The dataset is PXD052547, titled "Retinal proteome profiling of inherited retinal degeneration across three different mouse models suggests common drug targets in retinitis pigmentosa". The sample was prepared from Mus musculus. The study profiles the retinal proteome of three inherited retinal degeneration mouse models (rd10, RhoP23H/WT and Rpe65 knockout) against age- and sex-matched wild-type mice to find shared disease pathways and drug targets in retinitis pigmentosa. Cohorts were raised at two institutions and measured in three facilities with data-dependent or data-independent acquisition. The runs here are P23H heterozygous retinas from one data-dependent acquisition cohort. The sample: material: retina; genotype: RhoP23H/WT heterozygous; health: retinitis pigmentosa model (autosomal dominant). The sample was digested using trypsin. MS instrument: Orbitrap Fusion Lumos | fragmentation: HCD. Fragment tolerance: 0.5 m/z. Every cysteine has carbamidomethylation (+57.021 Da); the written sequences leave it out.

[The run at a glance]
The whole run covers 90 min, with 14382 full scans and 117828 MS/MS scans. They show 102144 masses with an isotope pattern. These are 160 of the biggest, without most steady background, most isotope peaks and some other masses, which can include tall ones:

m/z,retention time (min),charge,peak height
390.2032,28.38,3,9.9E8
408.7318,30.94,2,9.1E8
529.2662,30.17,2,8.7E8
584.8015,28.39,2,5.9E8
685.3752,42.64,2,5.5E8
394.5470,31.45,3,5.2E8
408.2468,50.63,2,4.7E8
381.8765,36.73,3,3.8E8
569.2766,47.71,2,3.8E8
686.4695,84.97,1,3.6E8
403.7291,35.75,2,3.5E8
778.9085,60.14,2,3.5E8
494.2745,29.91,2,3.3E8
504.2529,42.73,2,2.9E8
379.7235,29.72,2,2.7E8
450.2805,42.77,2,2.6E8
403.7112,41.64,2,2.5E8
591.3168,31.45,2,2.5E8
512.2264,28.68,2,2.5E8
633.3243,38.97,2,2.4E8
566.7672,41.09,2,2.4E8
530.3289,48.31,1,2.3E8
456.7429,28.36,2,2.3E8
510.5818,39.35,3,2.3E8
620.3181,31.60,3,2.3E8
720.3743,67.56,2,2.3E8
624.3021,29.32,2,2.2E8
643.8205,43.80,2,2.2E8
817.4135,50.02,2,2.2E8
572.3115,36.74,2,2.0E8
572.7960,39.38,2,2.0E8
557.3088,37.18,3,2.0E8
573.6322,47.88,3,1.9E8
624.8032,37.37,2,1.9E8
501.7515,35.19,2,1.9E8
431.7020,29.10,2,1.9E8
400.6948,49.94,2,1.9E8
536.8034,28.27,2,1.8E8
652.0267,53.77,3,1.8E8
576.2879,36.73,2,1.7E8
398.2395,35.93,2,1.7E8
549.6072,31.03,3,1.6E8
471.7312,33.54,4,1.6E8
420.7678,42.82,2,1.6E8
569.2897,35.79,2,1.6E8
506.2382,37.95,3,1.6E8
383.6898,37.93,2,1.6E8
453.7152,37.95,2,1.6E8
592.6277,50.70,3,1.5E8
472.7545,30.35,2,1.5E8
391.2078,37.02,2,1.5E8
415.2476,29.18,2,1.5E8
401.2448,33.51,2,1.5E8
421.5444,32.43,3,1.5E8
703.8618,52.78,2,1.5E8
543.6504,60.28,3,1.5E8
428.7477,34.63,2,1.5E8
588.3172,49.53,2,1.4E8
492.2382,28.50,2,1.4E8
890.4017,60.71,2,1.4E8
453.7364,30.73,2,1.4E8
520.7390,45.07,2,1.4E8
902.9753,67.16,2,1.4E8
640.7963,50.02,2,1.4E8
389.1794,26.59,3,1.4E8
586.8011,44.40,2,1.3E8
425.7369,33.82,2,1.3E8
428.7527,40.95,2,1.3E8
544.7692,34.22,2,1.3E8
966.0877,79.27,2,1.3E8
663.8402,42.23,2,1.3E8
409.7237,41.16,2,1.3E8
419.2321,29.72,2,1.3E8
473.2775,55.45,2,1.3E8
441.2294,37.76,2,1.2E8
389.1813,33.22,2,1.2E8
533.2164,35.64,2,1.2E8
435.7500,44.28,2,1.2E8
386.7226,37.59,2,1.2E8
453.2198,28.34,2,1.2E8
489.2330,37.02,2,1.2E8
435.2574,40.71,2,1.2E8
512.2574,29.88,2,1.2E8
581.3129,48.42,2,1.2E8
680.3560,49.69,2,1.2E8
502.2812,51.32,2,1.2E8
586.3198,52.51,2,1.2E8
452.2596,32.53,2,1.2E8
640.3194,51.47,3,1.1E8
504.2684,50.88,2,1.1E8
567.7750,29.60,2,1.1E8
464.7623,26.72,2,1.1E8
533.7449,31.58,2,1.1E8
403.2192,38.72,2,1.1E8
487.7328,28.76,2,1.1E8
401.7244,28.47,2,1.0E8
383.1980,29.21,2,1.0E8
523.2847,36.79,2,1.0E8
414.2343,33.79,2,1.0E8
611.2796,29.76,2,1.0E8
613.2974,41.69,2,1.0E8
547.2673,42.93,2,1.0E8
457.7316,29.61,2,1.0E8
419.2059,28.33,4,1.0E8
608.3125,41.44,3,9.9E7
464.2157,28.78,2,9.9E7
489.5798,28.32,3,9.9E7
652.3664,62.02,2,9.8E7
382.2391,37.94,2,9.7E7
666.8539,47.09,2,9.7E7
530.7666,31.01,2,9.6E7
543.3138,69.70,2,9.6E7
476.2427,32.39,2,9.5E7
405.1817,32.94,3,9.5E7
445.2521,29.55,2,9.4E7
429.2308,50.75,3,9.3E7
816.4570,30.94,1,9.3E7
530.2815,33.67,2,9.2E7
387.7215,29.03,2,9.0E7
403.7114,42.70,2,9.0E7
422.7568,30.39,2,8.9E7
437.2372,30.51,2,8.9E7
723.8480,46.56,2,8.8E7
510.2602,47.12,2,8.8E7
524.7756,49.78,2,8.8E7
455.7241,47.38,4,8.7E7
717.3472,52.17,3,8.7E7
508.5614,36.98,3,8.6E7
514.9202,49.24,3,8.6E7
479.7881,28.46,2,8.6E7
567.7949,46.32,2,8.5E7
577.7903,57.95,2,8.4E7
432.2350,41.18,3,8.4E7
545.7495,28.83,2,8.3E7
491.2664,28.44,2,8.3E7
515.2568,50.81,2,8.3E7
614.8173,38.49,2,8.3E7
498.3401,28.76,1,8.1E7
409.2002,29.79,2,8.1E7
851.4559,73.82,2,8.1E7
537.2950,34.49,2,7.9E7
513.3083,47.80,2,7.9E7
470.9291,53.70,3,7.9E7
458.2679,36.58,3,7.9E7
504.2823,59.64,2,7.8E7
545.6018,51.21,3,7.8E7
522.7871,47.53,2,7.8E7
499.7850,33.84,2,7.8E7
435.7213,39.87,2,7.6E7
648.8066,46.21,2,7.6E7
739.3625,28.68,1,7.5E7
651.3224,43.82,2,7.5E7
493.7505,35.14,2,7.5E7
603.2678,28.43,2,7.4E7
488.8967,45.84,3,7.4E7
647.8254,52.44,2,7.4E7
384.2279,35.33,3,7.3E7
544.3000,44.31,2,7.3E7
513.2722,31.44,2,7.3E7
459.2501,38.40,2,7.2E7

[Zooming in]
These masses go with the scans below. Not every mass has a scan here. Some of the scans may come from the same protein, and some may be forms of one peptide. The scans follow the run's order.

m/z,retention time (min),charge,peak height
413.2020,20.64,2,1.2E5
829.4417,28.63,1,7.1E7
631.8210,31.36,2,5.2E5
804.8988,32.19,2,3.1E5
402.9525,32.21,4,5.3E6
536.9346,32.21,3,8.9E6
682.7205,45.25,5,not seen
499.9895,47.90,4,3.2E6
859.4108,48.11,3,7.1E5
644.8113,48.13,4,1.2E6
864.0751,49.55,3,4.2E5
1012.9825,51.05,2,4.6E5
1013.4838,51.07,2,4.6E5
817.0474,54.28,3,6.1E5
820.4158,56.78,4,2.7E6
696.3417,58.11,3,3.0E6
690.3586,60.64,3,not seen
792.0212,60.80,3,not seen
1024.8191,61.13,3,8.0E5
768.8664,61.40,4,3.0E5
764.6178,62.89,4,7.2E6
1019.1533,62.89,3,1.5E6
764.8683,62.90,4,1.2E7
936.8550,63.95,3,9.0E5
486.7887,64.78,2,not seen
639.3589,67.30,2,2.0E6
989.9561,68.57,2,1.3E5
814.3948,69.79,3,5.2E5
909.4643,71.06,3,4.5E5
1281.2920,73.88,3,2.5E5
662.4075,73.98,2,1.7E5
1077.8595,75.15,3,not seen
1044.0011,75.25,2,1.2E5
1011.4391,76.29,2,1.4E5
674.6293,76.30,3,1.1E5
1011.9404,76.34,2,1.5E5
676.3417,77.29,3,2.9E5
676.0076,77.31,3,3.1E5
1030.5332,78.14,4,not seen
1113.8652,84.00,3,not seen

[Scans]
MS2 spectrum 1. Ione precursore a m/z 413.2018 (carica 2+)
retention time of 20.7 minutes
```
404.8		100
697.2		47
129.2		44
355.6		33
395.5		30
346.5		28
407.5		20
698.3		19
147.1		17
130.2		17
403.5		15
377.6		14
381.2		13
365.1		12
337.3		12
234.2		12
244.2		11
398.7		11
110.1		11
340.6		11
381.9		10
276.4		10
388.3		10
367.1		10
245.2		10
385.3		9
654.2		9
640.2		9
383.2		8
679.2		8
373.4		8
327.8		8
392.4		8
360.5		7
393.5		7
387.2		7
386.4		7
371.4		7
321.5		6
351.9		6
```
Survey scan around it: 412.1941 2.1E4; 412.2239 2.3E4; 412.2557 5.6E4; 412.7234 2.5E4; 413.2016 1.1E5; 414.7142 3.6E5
Assignments: 147.1 y1 | 234.2 y2 | 365.1 y3 | 640.2 y6 | 697.2 y7 | 679.2 b7 | 129.2 y1-H2O | 698.3 y7 iso1
Sequences that fit:
  KGSGMMSK, probability 0.99
Protein: Calretinin (Calb2, Q08331)

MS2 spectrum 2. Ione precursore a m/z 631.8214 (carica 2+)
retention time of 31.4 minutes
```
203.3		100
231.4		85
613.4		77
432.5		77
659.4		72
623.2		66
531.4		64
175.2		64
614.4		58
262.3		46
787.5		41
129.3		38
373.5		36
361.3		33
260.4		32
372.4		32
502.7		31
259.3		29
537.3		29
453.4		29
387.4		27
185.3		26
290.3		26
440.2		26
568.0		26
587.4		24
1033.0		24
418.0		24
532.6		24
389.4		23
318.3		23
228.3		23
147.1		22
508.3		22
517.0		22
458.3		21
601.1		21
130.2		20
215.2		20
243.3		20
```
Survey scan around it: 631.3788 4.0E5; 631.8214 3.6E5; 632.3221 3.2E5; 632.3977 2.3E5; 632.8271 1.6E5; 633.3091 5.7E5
Assignments: 175.2 y1 | 262.3 y2 | 361.3 y3 | 432.5 y4 | 531.4 y5 | 659.4 y6 | 787.5 y7 | 517.0 y10²⁺ | 231.4 b2 | 318.3 b3 | 387.4 b4-H2O | 458.3 b5-H2O | 587.4 b6-NH3 | 203.3 a2 | 290.3 a3 | 623.2 prec-H2O²⁺
Sequences that fit:
  TESSAQQVAVSR, probability 0.99
Protein: Bromodomain-containing protein 2 (Brd2, Q7JJ13)

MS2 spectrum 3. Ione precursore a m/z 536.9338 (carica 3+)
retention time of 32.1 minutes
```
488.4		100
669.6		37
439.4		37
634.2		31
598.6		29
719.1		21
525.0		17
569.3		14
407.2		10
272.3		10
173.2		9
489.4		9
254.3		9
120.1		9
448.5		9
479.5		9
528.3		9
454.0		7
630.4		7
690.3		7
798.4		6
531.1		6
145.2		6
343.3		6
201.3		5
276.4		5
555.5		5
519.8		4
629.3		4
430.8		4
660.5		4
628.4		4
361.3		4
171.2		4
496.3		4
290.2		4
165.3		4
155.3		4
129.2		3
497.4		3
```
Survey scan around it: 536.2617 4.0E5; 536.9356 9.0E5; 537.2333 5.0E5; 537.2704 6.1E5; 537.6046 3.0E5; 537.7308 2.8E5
Assignments: 496.3 y4 | 690.3 y6 | 454.0 y8²⁺ | 525.0 y10²⁺ | 598.6 y11²⁺ | 634.2 y12²⁺ | 719.1 y14²⁺ | 173.2 b2 | 343.3 b4 | 488.4 b11²⁺ | 145.2 a2 | 254.3 y2-H2O or b3-H2O | 272.3 y2 or b3 | 669.6 y13²⁺ or b14²⁺ | 120.1 immonium F
Sequences that fit:
  ATVAAFAASEGHSHPR, probability 0.99
Protein: Protein lin-7 homolog A (Lin7a, Q8JZS0) (or a close relative)

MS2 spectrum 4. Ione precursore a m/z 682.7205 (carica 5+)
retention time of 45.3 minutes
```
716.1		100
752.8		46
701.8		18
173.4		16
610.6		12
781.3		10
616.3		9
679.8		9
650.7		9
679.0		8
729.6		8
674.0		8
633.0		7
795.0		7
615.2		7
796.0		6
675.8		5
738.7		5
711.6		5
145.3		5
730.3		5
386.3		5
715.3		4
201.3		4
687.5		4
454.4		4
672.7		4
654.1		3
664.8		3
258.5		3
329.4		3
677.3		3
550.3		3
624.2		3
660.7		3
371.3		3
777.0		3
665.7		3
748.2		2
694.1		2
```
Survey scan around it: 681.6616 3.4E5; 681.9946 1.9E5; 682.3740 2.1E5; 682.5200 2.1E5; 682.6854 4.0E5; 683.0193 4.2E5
Assignments: 781.3 y14²⁺ | 716.1 b7 | 679.0 prec-H2O⁵⁺
Sequences that fit:
  VTGANCLQRHKRPDNTEDSDSVLNDMSHGR, probability 0.90
Protein: T-cell immunoglobulin and mucin domain-containing protein 4 (Timd4, Q6U7R4)

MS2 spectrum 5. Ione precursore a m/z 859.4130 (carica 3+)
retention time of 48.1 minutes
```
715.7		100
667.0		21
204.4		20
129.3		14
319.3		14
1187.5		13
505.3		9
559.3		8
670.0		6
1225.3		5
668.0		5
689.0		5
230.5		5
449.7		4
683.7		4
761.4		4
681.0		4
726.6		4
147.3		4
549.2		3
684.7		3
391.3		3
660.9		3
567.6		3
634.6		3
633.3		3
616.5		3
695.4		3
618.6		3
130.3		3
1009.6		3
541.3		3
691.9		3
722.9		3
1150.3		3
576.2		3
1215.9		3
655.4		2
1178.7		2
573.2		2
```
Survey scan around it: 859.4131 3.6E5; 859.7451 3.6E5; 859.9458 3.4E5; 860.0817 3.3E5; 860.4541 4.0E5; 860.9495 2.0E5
Assignments: 147.3 y1 | 204.4 y2 | 319.3 y3 | 505.3 y4 | 633.3 y5 | 761.4 y6 | 655.4 y11²⁺ | 559.3 b5 | 634.6 b11²⁺ | 670.0 b12²⁺ | 726.6 b13²⁺ | 1187.5 b20²⁺ | 129.3 y1-H2O | 616.5 y5-NH3 | 660.9 b12-H2O²⁺
Sequences that fit:
  KTETVCTFQDGALVQHQQWDGK, probability 0.99
Protein: Fatty acid-binding protein 5 (Fabp5, Q05816)

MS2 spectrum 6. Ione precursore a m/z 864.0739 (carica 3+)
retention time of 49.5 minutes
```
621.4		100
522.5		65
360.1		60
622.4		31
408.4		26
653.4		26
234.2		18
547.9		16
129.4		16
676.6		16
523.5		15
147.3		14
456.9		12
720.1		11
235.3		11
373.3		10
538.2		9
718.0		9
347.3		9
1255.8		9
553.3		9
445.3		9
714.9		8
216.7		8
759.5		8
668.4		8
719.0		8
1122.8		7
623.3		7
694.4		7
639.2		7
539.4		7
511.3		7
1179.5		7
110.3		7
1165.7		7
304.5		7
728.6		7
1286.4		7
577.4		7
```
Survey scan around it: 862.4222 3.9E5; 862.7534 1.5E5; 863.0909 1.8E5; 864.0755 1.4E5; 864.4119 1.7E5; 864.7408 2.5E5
Assignments: 147.3 y1 | 234.2 y2 | 347.3 y3 | 728.6 y19³⁺ | 522.5 b4 | 621.4 b5 | 360.1 b6²⁺ | 408.4 b7²⁺ | 456.9 b8²⁺ | 694.4 y6-NH3 | 110.3 immonium H | 523.5 b4 iso1 | 622.4 b5 iso1
Sequences that fit:
  RSYDVPPPPM(ox)EPDHPFYSNISK picked at isotope +1, probability 0.45
  RSYDVPPPPM(ox)EPDHPFYSN(deam)ISK, probability 0.30
The 1 Da shift has two readings: isotope or deamidation.
Protein: Phosphoglycerate mutase 1 (Pgam1, Q9DBJ1), if the peptide is right

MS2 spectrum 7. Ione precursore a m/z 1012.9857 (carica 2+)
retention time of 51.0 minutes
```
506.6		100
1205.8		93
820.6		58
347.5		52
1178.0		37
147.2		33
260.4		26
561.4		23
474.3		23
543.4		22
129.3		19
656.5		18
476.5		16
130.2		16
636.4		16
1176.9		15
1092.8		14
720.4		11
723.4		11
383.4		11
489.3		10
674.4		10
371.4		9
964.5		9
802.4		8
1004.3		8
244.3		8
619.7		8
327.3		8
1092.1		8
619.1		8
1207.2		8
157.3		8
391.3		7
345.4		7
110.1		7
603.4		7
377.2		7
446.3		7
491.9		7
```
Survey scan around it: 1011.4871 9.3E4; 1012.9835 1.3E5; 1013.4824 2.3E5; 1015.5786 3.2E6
Assignments: 147.2 y1 | 260.4 y2 | 347.5 y3 | 476.5 y4 | 636.4 y5 | 723.4 y6 | 820.6 y7 | 1176.9 y10 | 391.3 b3 | 506.6 b4 | 619.7 b5 | 720.4 b6 | 964.5 b8 | 1092.8 b9 | 1205.8 b10 | 603.4 b10²⁺ | 489.3 b4-NH3 | 129.3 a1 or y1-H2O | 1004.3 prec-H2O²⁺
Sequences that fit:
  RYADLTEDQLPSCESLK, probability 0.99
Protein: Phosphoglycerate mutase 1 (Pgam1, Q9DBJ1)

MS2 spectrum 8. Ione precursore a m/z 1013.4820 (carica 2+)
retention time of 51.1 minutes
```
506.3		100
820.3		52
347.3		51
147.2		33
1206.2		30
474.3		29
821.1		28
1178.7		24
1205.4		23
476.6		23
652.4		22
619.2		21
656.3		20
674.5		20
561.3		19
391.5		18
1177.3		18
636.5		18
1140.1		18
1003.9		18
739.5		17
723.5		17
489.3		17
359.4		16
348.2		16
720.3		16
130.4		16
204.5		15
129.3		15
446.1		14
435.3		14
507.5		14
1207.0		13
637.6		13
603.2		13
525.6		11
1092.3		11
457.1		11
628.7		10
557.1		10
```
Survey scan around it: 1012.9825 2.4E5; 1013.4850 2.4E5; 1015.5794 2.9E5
Assignments: 147.2 y1 | 347.3 y3 | 636.5 y5 | 723.5 y6 | 820.3 y7 | 391.5 b3 | 506.3 b4 | 720.3 b6 | 489.3 b4-NH3 | 129.3 a1 or y1-H2O | 619.2 b5 or y5-NH3 | 1003.9 prec-H2O²⁺
Sequences that fit:
  RYADLTEDQLPSCESLK picked at isotope +1, probability 0.90
Protein: Phosphoglycerate mutase 1 (Pgam1, Q9DBJ1)

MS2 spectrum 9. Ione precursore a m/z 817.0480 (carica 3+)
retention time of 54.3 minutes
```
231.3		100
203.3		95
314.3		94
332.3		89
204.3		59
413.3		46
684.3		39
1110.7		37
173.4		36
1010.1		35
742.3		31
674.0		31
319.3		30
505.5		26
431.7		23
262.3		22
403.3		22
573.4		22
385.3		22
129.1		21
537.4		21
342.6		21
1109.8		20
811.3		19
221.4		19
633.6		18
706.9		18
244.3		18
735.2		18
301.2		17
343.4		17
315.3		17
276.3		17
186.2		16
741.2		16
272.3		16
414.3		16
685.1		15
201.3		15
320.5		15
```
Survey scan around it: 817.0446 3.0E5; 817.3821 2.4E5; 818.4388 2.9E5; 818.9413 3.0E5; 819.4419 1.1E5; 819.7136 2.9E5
Assignments: 204.3 y2 | 319.3 y3 | 505.5 y4 | 684.3 y12²⁺ | 1109.8 y19²⁺ | 231.3 b2 | 332.3 b3 | 186.2 y2-H2O | 314.3 b3-H2O | 573.4 b5-H2O | 203.3 a2 | 413.3 b4-H2O or y10³⁺
Sequences that fit:
  TETVCTFQDGALVQHQQWDGK picked at isotope +1, probability 0.70
  TETVCTFQDGALVQ(deam)HQQWDGK, probability 0.05
  TETVCTFQDGALVQHQ(deam)QWDGK, probability 0.05
Protein: Fatty acid-binding protein 5 (Fabp5, Q05816)

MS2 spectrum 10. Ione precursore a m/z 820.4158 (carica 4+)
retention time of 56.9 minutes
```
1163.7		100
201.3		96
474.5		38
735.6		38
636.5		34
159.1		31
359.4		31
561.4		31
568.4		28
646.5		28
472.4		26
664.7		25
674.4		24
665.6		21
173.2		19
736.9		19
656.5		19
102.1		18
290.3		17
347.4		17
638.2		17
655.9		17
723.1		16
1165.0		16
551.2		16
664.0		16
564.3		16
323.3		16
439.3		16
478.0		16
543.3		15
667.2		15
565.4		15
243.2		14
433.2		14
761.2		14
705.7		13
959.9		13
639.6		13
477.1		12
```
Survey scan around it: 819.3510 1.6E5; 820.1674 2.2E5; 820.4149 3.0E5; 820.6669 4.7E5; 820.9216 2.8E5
Assignments: 290.3 y3 | 664.0 y12²⁺ | 761.2 y14²⁺ | 173.2 b2 | 359.4 b3 | 472.4 b4 | 159.1 immonium W
Sequences that fit:
  TAWLQGGLAHKPAPEEAPPDEEPPKEVLAEA picked at isotope +1, probability 0.80
  TAWLQ(deam)GGLAHKPAPEEAPPDEEPPKEVLAEA, probability 0.05
The 1 Da shift has two readings: isotope or deamidation.
Protein: Rod outer segment membrane protein 1 (Rom1, P32958)

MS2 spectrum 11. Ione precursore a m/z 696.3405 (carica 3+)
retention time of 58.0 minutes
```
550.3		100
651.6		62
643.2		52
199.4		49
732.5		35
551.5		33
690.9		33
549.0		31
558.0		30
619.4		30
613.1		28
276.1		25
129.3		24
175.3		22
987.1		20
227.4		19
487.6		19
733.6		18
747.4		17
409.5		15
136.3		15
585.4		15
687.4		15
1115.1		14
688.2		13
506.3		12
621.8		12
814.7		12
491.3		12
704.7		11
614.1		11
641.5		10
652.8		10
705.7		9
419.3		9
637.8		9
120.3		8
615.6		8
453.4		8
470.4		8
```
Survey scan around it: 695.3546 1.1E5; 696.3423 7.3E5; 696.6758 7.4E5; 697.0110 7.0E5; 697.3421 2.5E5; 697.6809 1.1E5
Assignments: 175.3 y1 | 550.3 y4 | 276.1 y4²⁺ | 651.6 y5 | 814.7 y6 | 558.0 y9²⁺ | 621.8 y10²⁺ | 470.4 b4 | 585.4 b5 | 732.5 b6 | 487.6 b8²⁺ | 637.8 b11²⁺ | 549.0 y9-H2O²⁺ | 613.1 y10-H2O²⁺ | 615.6 y15-NH3³⁺ | 199.4 a2 | 227.4 b2 or y3²⁺ | 120.3 immonium F | 136.3 immonium Y | 733.6 b6 iso1
Sequences that fit:
  LIKDDFLQQN(deam)GYTPYDR, probability 0.80
  LIKDDFLQQ(deam)NGYTPYDR, probability 0.10
  LIKDDFLQ(deam)QNGYTPYDR, probability 0.05
The doubt is over which residue is modified.
Protein: V-type proton ATPase catalytic subunit A (Atp6v1a, P50516)

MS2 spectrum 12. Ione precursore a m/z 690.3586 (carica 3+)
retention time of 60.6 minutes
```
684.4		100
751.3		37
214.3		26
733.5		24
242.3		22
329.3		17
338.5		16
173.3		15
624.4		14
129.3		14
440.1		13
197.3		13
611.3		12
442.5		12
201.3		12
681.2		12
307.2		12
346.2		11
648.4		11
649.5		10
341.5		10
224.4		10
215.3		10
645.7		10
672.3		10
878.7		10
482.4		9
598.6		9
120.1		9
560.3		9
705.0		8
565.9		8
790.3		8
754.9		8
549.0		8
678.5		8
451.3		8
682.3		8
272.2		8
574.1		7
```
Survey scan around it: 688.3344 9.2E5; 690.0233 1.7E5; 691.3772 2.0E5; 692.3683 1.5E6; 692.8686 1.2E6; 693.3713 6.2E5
Assignments: no ion series assigned
Sequences that fit: no peptide assigned

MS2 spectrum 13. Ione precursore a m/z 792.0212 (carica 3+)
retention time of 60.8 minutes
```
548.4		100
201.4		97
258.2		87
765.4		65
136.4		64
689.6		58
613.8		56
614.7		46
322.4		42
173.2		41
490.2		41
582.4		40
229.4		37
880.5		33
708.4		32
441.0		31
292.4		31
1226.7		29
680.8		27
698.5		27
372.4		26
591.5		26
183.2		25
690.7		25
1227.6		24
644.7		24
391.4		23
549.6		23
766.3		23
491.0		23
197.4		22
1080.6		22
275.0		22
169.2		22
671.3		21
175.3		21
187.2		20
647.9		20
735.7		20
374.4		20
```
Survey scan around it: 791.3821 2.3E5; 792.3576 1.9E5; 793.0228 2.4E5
Assignments: 175.3 y1 | 322.4 y2 | 548.4 y4 | 275.0 y4²⁺ | 708.4 y5 | 765.4 y6 | 880.5 y7 | 441.0 y7²⁺ | 490.2 y8²⁺ | 591.5 b9²⁺ | 698.5 b11²⁺ | 582.4 b9-H2O²⁺ | 689.6 b11-H2O²⁺ | 647.9 y11²⁺ or b10²⁺ | 1080.6 y9 or b8 | 136.4 immonium Y | 766.3 y6 iso1
Sequences that fit:
  EVYQYMHETITVN(deam)GCPEFR, probability 0.40
Protein: Protein lin-7 homolog A (Lin7a, Q8JZS0), if the peptide is right

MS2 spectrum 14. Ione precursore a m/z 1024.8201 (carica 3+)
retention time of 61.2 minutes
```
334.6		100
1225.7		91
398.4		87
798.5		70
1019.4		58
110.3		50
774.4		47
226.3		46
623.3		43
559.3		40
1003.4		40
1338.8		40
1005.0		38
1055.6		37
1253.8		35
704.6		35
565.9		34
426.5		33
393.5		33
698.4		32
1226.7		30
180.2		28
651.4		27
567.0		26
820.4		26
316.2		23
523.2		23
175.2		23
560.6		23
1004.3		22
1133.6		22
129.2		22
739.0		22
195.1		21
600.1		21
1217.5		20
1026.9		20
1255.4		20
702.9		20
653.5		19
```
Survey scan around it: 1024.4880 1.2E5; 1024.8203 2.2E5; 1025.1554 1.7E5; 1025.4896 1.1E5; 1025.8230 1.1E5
Assignments: 175.2 y1 | 393.5 y3 | 651.4 y5 | 798.5 y6 | 1253.8 y10 | 398.4 b3 | 623.3 b5 | 739.0 b13²⁺ | 110.3 immonium H
Sequences that fit:
  LM(ox)HPQPEDPAKESVQDENLVFEEFAR picked at isotope +1, probability 0.80
Protein: S-arrestin (Sag, P20443), if the peptide is right

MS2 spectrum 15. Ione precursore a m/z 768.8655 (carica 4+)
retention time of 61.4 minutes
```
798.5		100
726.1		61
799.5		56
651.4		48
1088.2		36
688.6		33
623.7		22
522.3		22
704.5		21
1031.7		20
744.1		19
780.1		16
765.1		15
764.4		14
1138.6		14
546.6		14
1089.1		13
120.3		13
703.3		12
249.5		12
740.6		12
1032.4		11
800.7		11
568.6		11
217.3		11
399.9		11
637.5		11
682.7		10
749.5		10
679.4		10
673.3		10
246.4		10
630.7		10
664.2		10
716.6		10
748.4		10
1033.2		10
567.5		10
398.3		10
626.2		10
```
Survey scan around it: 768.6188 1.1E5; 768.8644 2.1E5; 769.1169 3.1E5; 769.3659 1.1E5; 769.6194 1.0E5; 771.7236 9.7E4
Assignments: 246.4 y2 | 522.3 y4 | 651.4 y5 | 798.5 y6 | 399.9 y6²⁺ | 398.3 b3 | 630.7 b11²⁺ | 1031.7 b18²⁺ | 1088.2 b19²⁺ | 726.1 b19³⁺ | 764.4 prec-H2O⁴⁺ | 120.3 immonium F | 799.5 y6 iso1
Sequences that fit:
  LM(ox)HPQPEDPAKESVQDENLVFEEFAR picked at isotope +1, probability 0.80
  LM(ox)HPQPEDPAKESVQDEN(deam)LVFEEFAR, probability 0.05
Protein: S-arrestin (Sag, P20443)

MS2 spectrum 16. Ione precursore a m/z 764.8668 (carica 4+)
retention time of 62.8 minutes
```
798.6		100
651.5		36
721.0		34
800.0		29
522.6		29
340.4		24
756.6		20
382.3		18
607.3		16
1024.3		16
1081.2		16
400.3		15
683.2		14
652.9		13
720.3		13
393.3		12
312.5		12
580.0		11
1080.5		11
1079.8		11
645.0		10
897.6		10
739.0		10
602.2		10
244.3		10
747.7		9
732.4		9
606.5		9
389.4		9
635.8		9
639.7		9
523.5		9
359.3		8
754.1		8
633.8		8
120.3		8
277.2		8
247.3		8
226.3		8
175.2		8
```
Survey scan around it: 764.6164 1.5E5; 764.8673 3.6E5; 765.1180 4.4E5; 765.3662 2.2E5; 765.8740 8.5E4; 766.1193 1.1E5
Assignments: 175.2 y1 | 393.3 y3 | 522.6 y4 | 651.5 y5 | 897.6 y7 | 382.3 b3 | 607.3 b5 | 645.0 b17³⁺ | 798.6 y6 or y13²⁺ | 120.3 immonium F
Sequences that fit:
  LMHPQPEDPAKESVQDENLVFEEFAR picked at isotope +1, probability 0.40
  LMHPQPEDPAKESVQDEN(deam)LVFEEFAR, probability 0.25
  LMHPQPEDPAKESVQ(deam)DENLVFEEFAR, probability 0.15
Protein: S-arrestin (Sag, P20443)

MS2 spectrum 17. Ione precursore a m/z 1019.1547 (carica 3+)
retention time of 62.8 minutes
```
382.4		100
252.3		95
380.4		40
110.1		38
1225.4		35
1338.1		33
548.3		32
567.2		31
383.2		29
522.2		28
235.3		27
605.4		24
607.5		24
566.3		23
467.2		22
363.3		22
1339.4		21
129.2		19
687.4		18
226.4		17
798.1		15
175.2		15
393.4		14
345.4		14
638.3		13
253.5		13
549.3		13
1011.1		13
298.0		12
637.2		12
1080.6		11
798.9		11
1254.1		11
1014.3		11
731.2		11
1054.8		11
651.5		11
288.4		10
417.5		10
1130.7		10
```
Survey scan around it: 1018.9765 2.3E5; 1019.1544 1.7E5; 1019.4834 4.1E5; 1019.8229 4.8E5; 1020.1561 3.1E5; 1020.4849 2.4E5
Assignments: 175.2 y1 | 393.4 y3 | 522.2 y4 | 651.5 y5 | 1054.8 y18²⁺ | 1225.4 y21²⁺ | 1338.1 y23²⁺ | 382.4 b3 | 607.5 b5 | 417.5 b7²⁺ | 731.2 b13²⁺ | 687.4 b6-NH3 or b12²⁺ | 110.1 immonium H | 383.2 b3 iso1
Sequences that fit:
  LMHPQPEDPAKESVQDENLVFEEFAR, probability 0.90
Protein: S-arrestin (Sag, P20443)

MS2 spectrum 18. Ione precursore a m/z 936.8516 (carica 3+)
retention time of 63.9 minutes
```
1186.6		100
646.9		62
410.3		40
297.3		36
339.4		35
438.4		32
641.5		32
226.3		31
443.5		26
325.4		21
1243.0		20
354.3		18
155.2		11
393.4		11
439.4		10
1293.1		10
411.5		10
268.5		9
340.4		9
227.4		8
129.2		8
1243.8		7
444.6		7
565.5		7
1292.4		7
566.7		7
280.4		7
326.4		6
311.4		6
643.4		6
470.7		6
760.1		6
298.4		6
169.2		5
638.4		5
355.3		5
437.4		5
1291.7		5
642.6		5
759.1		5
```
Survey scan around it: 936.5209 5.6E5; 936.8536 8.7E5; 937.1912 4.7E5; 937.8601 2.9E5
Assignments: 443.5 y4 | 641.5 y6 | 646.9 y12²⁺ | 1186.6 y22²⁺ | 1243.0 y23²⁺ | 1292.4 y24²⁺ | 155.2 b2 | 226.3 b3 | 325.4 b4 | 438.4 b5 | 268.5 b6²⁺ | 297.3 a4 | 439.4 b5 iso1 | 444.6 y4 iso1 | 642.6 y6 iso1
Sequences that fit:
  GPAVLPEPLKPQAAFPQ(deam)QPSLPTPAQK, probability 0.40
  GPAVLPEPLKPQAAFPQQ(deam)PSLPTPAQK, probability 0.35
The doubt is over which residue is modified.
Protein: Synaptojanin-1 (Synj1, Q8CHC4), if the peptide is right

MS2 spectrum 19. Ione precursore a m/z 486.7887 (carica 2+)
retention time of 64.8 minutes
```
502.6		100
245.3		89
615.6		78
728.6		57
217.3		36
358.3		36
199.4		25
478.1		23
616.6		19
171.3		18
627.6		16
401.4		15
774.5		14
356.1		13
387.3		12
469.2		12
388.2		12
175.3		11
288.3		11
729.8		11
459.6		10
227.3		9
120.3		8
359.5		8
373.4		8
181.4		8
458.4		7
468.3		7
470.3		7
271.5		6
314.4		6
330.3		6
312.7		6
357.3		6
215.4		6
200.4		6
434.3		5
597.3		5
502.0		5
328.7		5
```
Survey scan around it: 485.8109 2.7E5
Assignments: 175.3 y1 | 288.3 y2 | 401.4 y3 | 502.6 y4 | 615.6 y5 | 728.6 y6 | 245.3 b2 | 358.3 b3 | 356.1 y6-H2O²⁺ | 227.3 b2-H2O | 217.3 a2 | 330.3 a3 | 478.1 prec-H2O²⁺ | 359.5 b3 iso1 | 616.6 y5 iso1 | 729.8 y6 iso1
Sequences that fit:
  DELLTIIR, probability 0.99
Protein: Guanylyl cyclase-activating protein 1 (Guca1a, P43081)

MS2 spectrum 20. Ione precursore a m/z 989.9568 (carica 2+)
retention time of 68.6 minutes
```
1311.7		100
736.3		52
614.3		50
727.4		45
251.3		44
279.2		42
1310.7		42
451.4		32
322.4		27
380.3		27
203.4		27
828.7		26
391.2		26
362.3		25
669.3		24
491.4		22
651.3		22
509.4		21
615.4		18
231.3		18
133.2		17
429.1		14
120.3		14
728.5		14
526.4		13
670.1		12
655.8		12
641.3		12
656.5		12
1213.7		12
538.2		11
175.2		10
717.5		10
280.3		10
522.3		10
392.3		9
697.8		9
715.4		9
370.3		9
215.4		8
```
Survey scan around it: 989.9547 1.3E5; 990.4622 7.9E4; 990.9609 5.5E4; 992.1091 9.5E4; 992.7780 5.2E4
Assignments: 175.2 y1 | 322.4 y2 | 451.4 y3 | 614.3 y4 | 727.4 y5 | 828.7 y6 | 1213.7 y10 | 1310.7 y11 | 736.3 y12²⁺ | 279.2 b2 | 380.3 b3 | 509.4 b4 | 669.3 b5 | 362.3 b3-H2O | 491.4 b4-H2O | 651.3 b5-H2O | 251.3 a2 | 641.3 a5 | 615.4 y4 iso1 | 670.1 b5 iso1 | 728.5 y5 iso1
Sequences that fit:
  FMTECPSGQLTLYEFR, probability 0.99
Protein: Guanylyl cyclase-activating protein 1 (Guca1a, P43081)

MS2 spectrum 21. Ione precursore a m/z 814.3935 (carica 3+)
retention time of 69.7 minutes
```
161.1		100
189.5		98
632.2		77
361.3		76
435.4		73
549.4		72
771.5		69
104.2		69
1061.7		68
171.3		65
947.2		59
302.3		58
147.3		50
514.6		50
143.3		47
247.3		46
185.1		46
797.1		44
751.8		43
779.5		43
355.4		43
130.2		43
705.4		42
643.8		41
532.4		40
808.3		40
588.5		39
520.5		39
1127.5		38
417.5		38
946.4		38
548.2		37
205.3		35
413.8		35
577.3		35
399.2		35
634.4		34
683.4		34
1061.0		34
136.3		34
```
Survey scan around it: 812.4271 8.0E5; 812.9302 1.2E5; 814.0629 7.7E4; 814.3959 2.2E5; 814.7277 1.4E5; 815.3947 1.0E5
Assignments: 147.3 y1 | 520.5 y4 | 634.4 y5 | 771.5 y6 | 797.1 y13²⁺ | 946.4 y16²⁺ | 1061.0 y18²⁺ | 751.8 y19³⁺ | 435.4 b4 | 549.4 b5 | 355.4 y3-H2O | 161.1 a2 | 808.3 prec-H2O³⁺ | 104.2 immonium M | 136.3 immonium Y
Sequences that fit:
  STMDNPTTTQYANLMHNFILK picked at isotope +1, probability 0.90
Protein: Dynein light chain roadblock-type 1 (Dynlrb1, P62627)

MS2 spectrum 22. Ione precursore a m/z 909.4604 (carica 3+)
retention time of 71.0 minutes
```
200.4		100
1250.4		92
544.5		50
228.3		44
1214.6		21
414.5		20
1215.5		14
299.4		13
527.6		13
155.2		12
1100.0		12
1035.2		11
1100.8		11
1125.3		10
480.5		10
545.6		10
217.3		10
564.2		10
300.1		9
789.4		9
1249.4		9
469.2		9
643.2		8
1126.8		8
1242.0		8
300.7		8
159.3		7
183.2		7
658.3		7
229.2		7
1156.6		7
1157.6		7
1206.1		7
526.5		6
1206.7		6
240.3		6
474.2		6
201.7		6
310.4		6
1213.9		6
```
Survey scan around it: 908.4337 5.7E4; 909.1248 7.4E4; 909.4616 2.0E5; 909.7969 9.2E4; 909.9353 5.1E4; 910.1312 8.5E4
Assignments: 544.5 y5 | 1126.8 y10 | 564.2 y10²⁺ | 1035.2 y19²⁺ | 1157.6 y21²⁺ | 1214.6 y22²⁺ | 1250.4 y23²⁺ | 228.3 b2 | 299.4 b3 | 414.5 b4 | 526.5 y5-H2O | 200.4 a2 | 545.6 y5 iso1
Sequences that fit:
  NIADLMTQAGVEELDPEN(deam)KIPTAQK, probability 0.55
  NIADLMTQAGVEELDPENKIPTAQK picked at isotope +1, probability 0.15
  NIADLMTQAGVEELDPENKIPTAQ(deam)K, probability 0.05
  NIADLMTQ(deam)AGVEELDPENKIPTAQK, probability 0.05
Protein: Heat shock factor-binding protein 1 (Hsbp1, Q9CQZ1)

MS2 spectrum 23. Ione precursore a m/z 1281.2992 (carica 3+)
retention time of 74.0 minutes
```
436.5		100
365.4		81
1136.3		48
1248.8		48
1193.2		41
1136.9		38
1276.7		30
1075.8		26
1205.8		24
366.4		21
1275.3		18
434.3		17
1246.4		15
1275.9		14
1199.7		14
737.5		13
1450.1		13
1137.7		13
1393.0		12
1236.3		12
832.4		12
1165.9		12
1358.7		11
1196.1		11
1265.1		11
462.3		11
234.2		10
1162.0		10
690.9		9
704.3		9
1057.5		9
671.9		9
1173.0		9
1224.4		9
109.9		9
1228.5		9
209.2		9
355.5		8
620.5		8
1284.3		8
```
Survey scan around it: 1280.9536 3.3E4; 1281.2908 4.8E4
Assignments: 234.2 y2 | 434.3 y4 | 620.5 y6 | 1057.5 y10 | 1136.3 y31³⁺ | 365.4 b3 | 436.5 b4 | 1393.0 b25²⁺ | 1136.9 b31³⁺ | 1165.9 b32³⁺ | 1275.3 prec-H2O³⁺ | 366.4 b3 iso1
Sequences that fit:
  VQHAPPEMGPQPSAEASWQFFMSDKPLNLSVSLSK picked at isotope +1, probability 0.60
Protein: S-arrestin (Sag, P20443), if the peptide is right

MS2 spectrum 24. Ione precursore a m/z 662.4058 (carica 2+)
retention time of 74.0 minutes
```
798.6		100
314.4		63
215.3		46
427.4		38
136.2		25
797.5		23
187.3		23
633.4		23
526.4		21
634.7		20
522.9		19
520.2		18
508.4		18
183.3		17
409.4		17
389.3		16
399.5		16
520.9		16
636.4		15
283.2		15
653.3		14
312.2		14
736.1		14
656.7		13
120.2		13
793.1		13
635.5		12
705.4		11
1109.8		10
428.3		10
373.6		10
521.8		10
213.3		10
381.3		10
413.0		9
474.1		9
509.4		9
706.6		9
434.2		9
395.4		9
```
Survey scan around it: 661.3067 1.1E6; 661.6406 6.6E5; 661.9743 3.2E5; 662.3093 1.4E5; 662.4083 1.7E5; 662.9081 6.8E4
Assignments: 798.6 y7 | 1109.8 y10 | 215.3 b2 | 314.4 b3 | 427.4 b4 | 526.4 b5 | 409.4 b4-H2O | 508.4 b5-H2O | 187.3 a2 | 653.3 prec-H2O²⁺ | 428.3 b4 iso1
Sequences that fit:
  TLVLVPLLANN(deam)R, probability 0.20
  TLVLVPLLAN(deam)NR, probability 0.10
The doubt is over which residue is modified.
Protein: S-arrestin (Sag, P20443), if the peptide is right

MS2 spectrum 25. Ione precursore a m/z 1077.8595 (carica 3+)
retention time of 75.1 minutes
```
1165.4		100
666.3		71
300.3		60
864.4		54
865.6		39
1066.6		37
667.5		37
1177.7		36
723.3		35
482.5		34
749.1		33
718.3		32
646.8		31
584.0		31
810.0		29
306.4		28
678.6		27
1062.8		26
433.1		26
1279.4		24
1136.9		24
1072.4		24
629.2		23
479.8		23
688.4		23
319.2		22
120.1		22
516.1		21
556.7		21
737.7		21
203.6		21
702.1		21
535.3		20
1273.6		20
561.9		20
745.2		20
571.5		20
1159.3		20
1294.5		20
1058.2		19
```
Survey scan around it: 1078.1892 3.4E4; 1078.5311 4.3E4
Assignments: 319.2 y3 | 666.3 y6 | 864.4 y8 | 433.1 y8²⁺ | 482.5 y9²⁺ | 1136.9 y21²⁺ | 300.3 b3 | 718.3 b7 | 723.3 b15²⁺ | 629.2 b6-H2O | 1165.4 y11 or y22²⁺ | 120.1 immonium F | 667.5 y6 iso1
Sequences that fit:
  EGLLSM(ox)ANAGPNTN(deam)GSQFFITTVPTPHLDGK, probability 0.55
  EGLLSM(ox)ANAGPN(deam)TNGSQFFITTVPTPHLDGK, probability 0.10
  EGLLSM(ox)ANAGPNTNGSQ(deam)FFITTVPTPHLDGK, probability 0.05
  EGLLSM(ox)AN(deam)AGPNTNGSQFFITTVPTPHLDGK, probability 0.05
The doubt is over which residue is modified.
Protein: Peptidyl-prolyl cis-trans isomerase D (Ppid, Q9CR16), if the peptide is right

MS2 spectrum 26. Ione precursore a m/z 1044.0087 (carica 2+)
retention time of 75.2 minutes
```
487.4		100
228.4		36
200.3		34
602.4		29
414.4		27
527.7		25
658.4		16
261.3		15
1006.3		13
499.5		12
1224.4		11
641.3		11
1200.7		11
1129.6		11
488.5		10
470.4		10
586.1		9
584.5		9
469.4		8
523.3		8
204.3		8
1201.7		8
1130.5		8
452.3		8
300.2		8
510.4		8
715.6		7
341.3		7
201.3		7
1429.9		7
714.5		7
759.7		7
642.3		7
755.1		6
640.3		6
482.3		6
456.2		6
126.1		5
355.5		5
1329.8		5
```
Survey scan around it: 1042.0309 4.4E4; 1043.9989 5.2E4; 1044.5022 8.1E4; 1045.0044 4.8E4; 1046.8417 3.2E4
Assignments: 261.3 y2 | 487.4 y4 | 602.4 y5 | 715.6 y6 | 1129.6 y10 | 1200.7 y11 | 1429.9 y13 | 228.4 b2 | 414.4 b4 | 658.4 b6 | 759.7 b7 | 469.4 y4-H2O | 470.4 y4-NH3 | 584.5 y5-H2O | 510.4 b5-NH3 | 640.3 b6-H2O | 641.3 b6-NH3 | 200.3 a2 | 499.5 a5 | 488.5 y4 iso1 | 1130.5 y10 iso1 | 1201.7 y11 iso1
Sequences that fit:
  NIADLMTQAGVEELDPENK, probability 0.90
Protein: Heat shock factor-binding protein 1 (Hsbp1, Q9CQZ1)

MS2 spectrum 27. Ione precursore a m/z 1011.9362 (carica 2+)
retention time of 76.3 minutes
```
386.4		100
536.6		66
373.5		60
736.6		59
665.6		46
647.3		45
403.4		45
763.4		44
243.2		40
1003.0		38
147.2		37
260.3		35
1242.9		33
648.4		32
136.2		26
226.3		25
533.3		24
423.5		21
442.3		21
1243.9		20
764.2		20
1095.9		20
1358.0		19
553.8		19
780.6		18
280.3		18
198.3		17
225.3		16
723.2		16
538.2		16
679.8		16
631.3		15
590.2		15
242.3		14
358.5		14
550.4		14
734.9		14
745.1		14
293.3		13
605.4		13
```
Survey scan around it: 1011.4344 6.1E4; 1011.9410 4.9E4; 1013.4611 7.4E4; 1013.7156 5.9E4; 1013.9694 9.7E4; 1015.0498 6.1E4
Assignments: 147.2 y1 | 260.3 y2 | 373.5 y3 | 536.6 y4 | 736.6 y6 | 1095.9 y9 | 1242.9 y10 | 1358.0 y11 | 679.8 y11²⁺ | 243.2 b2 | 403.4 b3 | 550.4 b4 | 780.6 b6 | 242.3 y2-H2O | 225.3 b2-H2O | 226.3 b2-NH3 | 386.4 b3-NH3 | 533.3 b4-NH3 | 647.3 b5-H2O | 763.4 b6-NH3 | 665.6 y5 or b5 | 136.2 immonium Y | 764.2 b6-NH3 iso1 | 1243.9 y10 iso1
Sequences that fit:
  QNCFDDFQCAAEYLIK picked at isotope +1, probability 0.80
  QNCFDDFQ(deam)CAAEYLIK, probability 0.10
The 1 Da shift has two readings: isotope or deamidation.
Protein: Prolyl endopeptidase (Prep, Q9QUR6)

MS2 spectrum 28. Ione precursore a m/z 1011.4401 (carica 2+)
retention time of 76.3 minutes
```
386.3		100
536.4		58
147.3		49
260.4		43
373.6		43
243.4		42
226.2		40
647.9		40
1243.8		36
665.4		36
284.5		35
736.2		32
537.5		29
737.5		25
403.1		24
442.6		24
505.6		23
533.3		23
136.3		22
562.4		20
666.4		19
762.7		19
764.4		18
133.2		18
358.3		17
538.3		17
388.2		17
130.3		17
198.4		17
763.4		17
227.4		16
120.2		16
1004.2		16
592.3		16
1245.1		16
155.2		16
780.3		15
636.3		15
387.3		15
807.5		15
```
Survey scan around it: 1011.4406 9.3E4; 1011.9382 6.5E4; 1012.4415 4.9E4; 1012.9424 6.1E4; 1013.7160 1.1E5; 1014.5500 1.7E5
Assignments: 147.3 y1 | 260.4 y2 | 373.6 y3 | 536.4 y4 | 736.2 y6 | 807.5 y7 | 243.4 b2 | 403.1 b3 | 780.3 b6 | 130.3 y1-NH3 | 226.2 b2-NH3 | 386.3 b3-NH3 | 533.3 b4-NH3 | 763.4 b6-NH3 | 665.4 b5 or y5 | 120.2 immonium F | 136.3 immonium Y | 387.3 b3-NH3 iso1
Sequences that fit:
  QNCFDDFQCAAEYLIK, probability 0.99
Protein: Prolyl endopeptidase (Prep, Q9QUR6)

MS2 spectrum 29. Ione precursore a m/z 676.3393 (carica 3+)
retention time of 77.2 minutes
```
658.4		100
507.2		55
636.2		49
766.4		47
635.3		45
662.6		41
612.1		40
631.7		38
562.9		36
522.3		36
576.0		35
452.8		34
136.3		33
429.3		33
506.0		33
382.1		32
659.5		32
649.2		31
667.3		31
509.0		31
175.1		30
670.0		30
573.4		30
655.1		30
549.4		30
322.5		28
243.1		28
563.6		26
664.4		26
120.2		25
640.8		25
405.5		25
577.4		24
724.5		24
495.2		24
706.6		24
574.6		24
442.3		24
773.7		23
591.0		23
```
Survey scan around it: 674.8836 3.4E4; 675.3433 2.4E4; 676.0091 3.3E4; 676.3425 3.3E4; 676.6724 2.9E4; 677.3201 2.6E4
Assignments: 175.1 y1 | 507.2 y4 | 635.3 y5 | 766.4 y6 | 506.0 y8²⁺ | 509.0 b9²⁺ | 573.4 b10²⁺ or b5-H2O | 670.0 prec-H2O³⁺ | 120.2 immonium F
Sequences that fit:
  IKADYAQLLEDMQNAFR picked at isotope +1, probability 0.75
  IKADYAQ(deam)LLEDMQNAFR, probability 0.10
The 1 Da shift has two readings: isotope or deamidation.
Protein: V-type proton ATPase catalytic subunit A (Atp6v1a, P50516)

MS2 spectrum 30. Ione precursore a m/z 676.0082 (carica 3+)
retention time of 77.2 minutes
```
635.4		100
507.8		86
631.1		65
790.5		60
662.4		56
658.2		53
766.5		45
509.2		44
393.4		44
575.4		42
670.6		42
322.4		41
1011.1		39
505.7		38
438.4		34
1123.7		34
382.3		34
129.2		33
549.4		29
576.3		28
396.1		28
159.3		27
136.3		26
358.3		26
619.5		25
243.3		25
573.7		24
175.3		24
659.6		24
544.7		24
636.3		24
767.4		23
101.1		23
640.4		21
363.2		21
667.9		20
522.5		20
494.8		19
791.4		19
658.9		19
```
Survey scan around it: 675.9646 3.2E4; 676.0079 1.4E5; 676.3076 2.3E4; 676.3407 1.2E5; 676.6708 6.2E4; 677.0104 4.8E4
Assignments: 175.3 y1 | 322.4 y2 | 393.4 y3 | 635.4 y5 | 766.5 y6 | 505.7 y8²⁺ | 1123.7 y9 | 662.4 b6 | 790.5 b7 | 396.1 b7²⁺ | 509.2 b9²⁺ | 573.7 b10²⁺ | 631.1 b11²⁺ | 136.3 immonium Y | 636.3 y5 iso1 | 767.4 y6 iso1 | 791.4 b7 iso1
Sequences that fit:
  IKADYAQLLEDMQNAFR, probability 0.99
Protein: V-type proton ATPase catalytic subunit A (Atp6v1a, P50516)

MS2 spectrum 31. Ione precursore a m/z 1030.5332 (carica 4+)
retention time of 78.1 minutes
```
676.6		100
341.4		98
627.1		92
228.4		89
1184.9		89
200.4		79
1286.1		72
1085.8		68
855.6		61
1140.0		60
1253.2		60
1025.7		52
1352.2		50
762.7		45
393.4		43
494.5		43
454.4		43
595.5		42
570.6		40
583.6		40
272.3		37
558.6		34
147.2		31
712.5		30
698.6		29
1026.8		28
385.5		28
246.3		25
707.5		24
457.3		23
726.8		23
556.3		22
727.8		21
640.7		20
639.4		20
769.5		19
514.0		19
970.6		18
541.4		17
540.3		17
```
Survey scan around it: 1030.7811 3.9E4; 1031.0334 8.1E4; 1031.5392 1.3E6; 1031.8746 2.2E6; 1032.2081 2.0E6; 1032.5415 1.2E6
Assignments: 147.2 y1 | 712.5 b7 | 457.3 b9²⁺ | 970.6 b10 | 1025.7 prec-H2O⁴⁺
Sequences that fit:
  RLTINGGSNGGLLVAACANQRPDLFGCVIAQVGVMDMLK picked at isotope +3, probability 0.55
Protein: Prolyl endopeptidase (Prep, Q9QUR6), if the peptide is right

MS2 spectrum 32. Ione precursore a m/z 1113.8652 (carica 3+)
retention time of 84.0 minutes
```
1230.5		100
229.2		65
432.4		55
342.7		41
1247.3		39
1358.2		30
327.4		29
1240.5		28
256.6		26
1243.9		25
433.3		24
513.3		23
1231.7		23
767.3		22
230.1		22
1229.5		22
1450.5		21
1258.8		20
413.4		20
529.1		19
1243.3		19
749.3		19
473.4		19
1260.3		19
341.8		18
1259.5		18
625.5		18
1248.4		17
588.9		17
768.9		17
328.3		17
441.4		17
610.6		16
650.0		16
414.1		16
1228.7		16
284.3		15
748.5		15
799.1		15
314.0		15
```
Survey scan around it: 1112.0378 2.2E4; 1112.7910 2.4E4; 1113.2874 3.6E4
Assignments: 529.1 y5 | 1229.5 y10 | 1243.3 y20²⁺ | 229.2 b2 | 441.4 b4 | 625.5 b6
Sequences that fit:
  VEIVAINDPFIDLNYMVYM(ox)FQYDSTHGK picked at isotope +1, probability 0.60
  VEIVAIN(deam)DPFIDLNYMVYM(ox)FQYDSTHGK, probability 0.10
  VEIVAINDPFIDLN(deam)YMVYM(ox)FQYDSTHGK, probability 0.05
Protein: Glyceraldehyde-3-phosphate dehydrogenase (Gapdh, P16858), if the peptide is right

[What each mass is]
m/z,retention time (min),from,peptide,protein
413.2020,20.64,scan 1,KGSGMMSK,Calb2
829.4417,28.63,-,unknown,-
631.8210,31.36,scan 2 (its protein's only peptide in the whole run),TESSAQQVAVSR,Brd2 (rests on one peptide)
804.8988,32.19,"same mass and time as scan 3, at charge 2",ATVAAFAASEGHSHPR,Lin7a (or a close relative)
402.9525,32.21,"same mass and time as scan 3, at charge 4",ATVAAFAASEGHSHPR,Lin7a (or a close relative)
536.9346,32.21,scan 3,ATVAAFAASEGHSHPR,Lin7a (or a close relative)
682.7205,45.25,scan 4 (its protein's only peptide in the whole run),VTGANCLQRHKRPDNTEDSDSVLNDMSHGR,Timd4 (rests on one peptide)
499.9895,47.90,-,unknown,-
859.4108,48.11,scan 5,KTETVCTFQDGALVQHQQWDGK,Fabp5
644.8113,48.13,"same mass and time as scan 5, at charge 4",KTETVCTFQDGALVQHQQWDGK,Fabp5
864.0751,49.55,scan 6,RSYDVPPPPM(ox)EPDHPFYSNISK picked at isotope +1 (only a guess),"Pgam1, if the peptide is right"
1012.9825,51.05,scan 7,RYADLTEDQLPSCESLK,Pgam1
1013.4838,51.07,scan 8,RYADLTEDQLPSCESLK picked at isotope +1,Pgam1
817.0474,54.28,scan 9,TETVCTFQDGALVQHQQWDGK picked at isotope +1 (modification uncertain),Fabp5
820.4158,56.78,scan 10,TAWLQGGLAHKPAPEEAPPDEEPPKEVLAEA picked at isotope +1 (uncertain),Rom1
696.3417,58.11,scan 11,LIKDDFLQQN(deam)GYTPYDR (site uncertain),Atp6v1a
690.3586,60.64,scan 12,unknown,-
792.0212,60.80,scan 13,EVYQYMHETITVN(deam)GCPEFR (only a guess),"Lin7a, if the peptide is right"
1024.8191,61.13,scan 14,LM(ox)HPQPEDPAKESVQDENLVFEEFAR picked at isotope +1 (uncertain),"Sag, if the peptide is right"
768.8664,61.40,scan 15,LM(ox)HPQPEDPAKESVQDENLVFEEFAR picked at isotope +1 (modification uncertain),Sag
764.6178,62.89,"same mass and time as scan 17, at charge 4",LMHPQPEDPAKESVQDENLVFEEFAR,Sag
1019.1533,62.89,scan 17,LMHPQPEDPAKESVQDENLVFEEFAR,Sag
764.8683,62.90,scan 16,LMHPQPEDPAKESVQDENLVFEEFAR picked at isotope +1 (modification uncertain),Sag
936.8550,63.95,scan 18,GPAVLPEPLKPQAAFPQ(deam)QPSLPTPAQK (only a guess),"Synj1, if the peptide is right"
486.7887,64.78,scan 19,DELLTIIR,Guca1a
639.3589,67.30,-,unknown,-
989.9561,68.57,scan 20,FMTECPSGQLTLYEFR,Guca1a
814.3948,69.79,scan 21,STMDNPTTTQYANLMHNFILK picked at isotope +1,Dynlrb1
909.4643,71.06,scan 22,NIADLMTQAGVEELDPEN(deam)KIPTAQK (modification uncertain),Hsbp1
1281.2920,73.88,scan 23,VQHAPPEMGPQPSAEASWQFFMSDKPLNLSVSLSK picked at isotope +1 (uncertain),"Sag, if the peptide is right"
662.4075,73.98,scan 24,TLVLVPLLANN(deam)R (only a guess),"Sag, if the peptide is right"
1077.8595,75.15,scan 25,EGLLSM(ox)ANAGPNTN(deam)GSQFFITTVPTPHLDGK (uncertain),"Ppid, if the peptide is right"
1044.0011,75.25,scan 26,NIADLMTQAGVEELDPENK,Hsbp1
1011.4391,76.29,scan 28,QNCFDDFQCAAEYLIK,Prep
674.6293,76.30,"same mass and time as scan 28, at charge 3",QNCFDDFQCAAEYLIK,Prep
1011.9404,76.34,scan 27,QNCFDDFQCAAEYLIK picked at isotope +1 (uncertain),Prep
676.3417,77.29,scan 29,IKADYAQLLEDMQNAFR picked at isotope +1 (uncertain),Atp6v1a
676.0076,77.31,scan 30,IKADYAQLLEDMQNAFR,Atp6v1a
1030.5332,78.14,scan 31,RLTINGGSNGGLLVAACANQRPDLFGCVIAQVGVMDMLK picked at isotope +3 (uncertain),"Prep, if the peptide is right"
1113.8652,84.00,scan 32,VEIVAINDPFIDLNYMVYM(ox)FQYDSTHGK picked at isotope +1 (uncertain),"Gapdh, if the peptide is right"

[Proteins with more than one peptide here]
- Scans 5 and 9: 2 peptides of Fatty acid-binding protein 5 (Fabp5, Q05816). These scans cover residues 82-103 of its 135 residues.
- Scans 11, 29 and 30: 2 peptides of V-type proton ATPase catalytic subunit A (Atp6v1a, P50516). These scans cover residues 514-530 and 597-613 of its 617 residues.
- Scans 19 and 20: 2 peptides of Guanylyl cyclase-activating protein 1 (Guca1a, P43081). These scans cover residues 25-40 and 110-117 of its 202 residues.
- Scans 22 and 26: 2 peptides of Heat shock factor-binding protein 1 (Hsbp1, Q9CQZ1). These scans cover residues 51-75 of its 76 residues.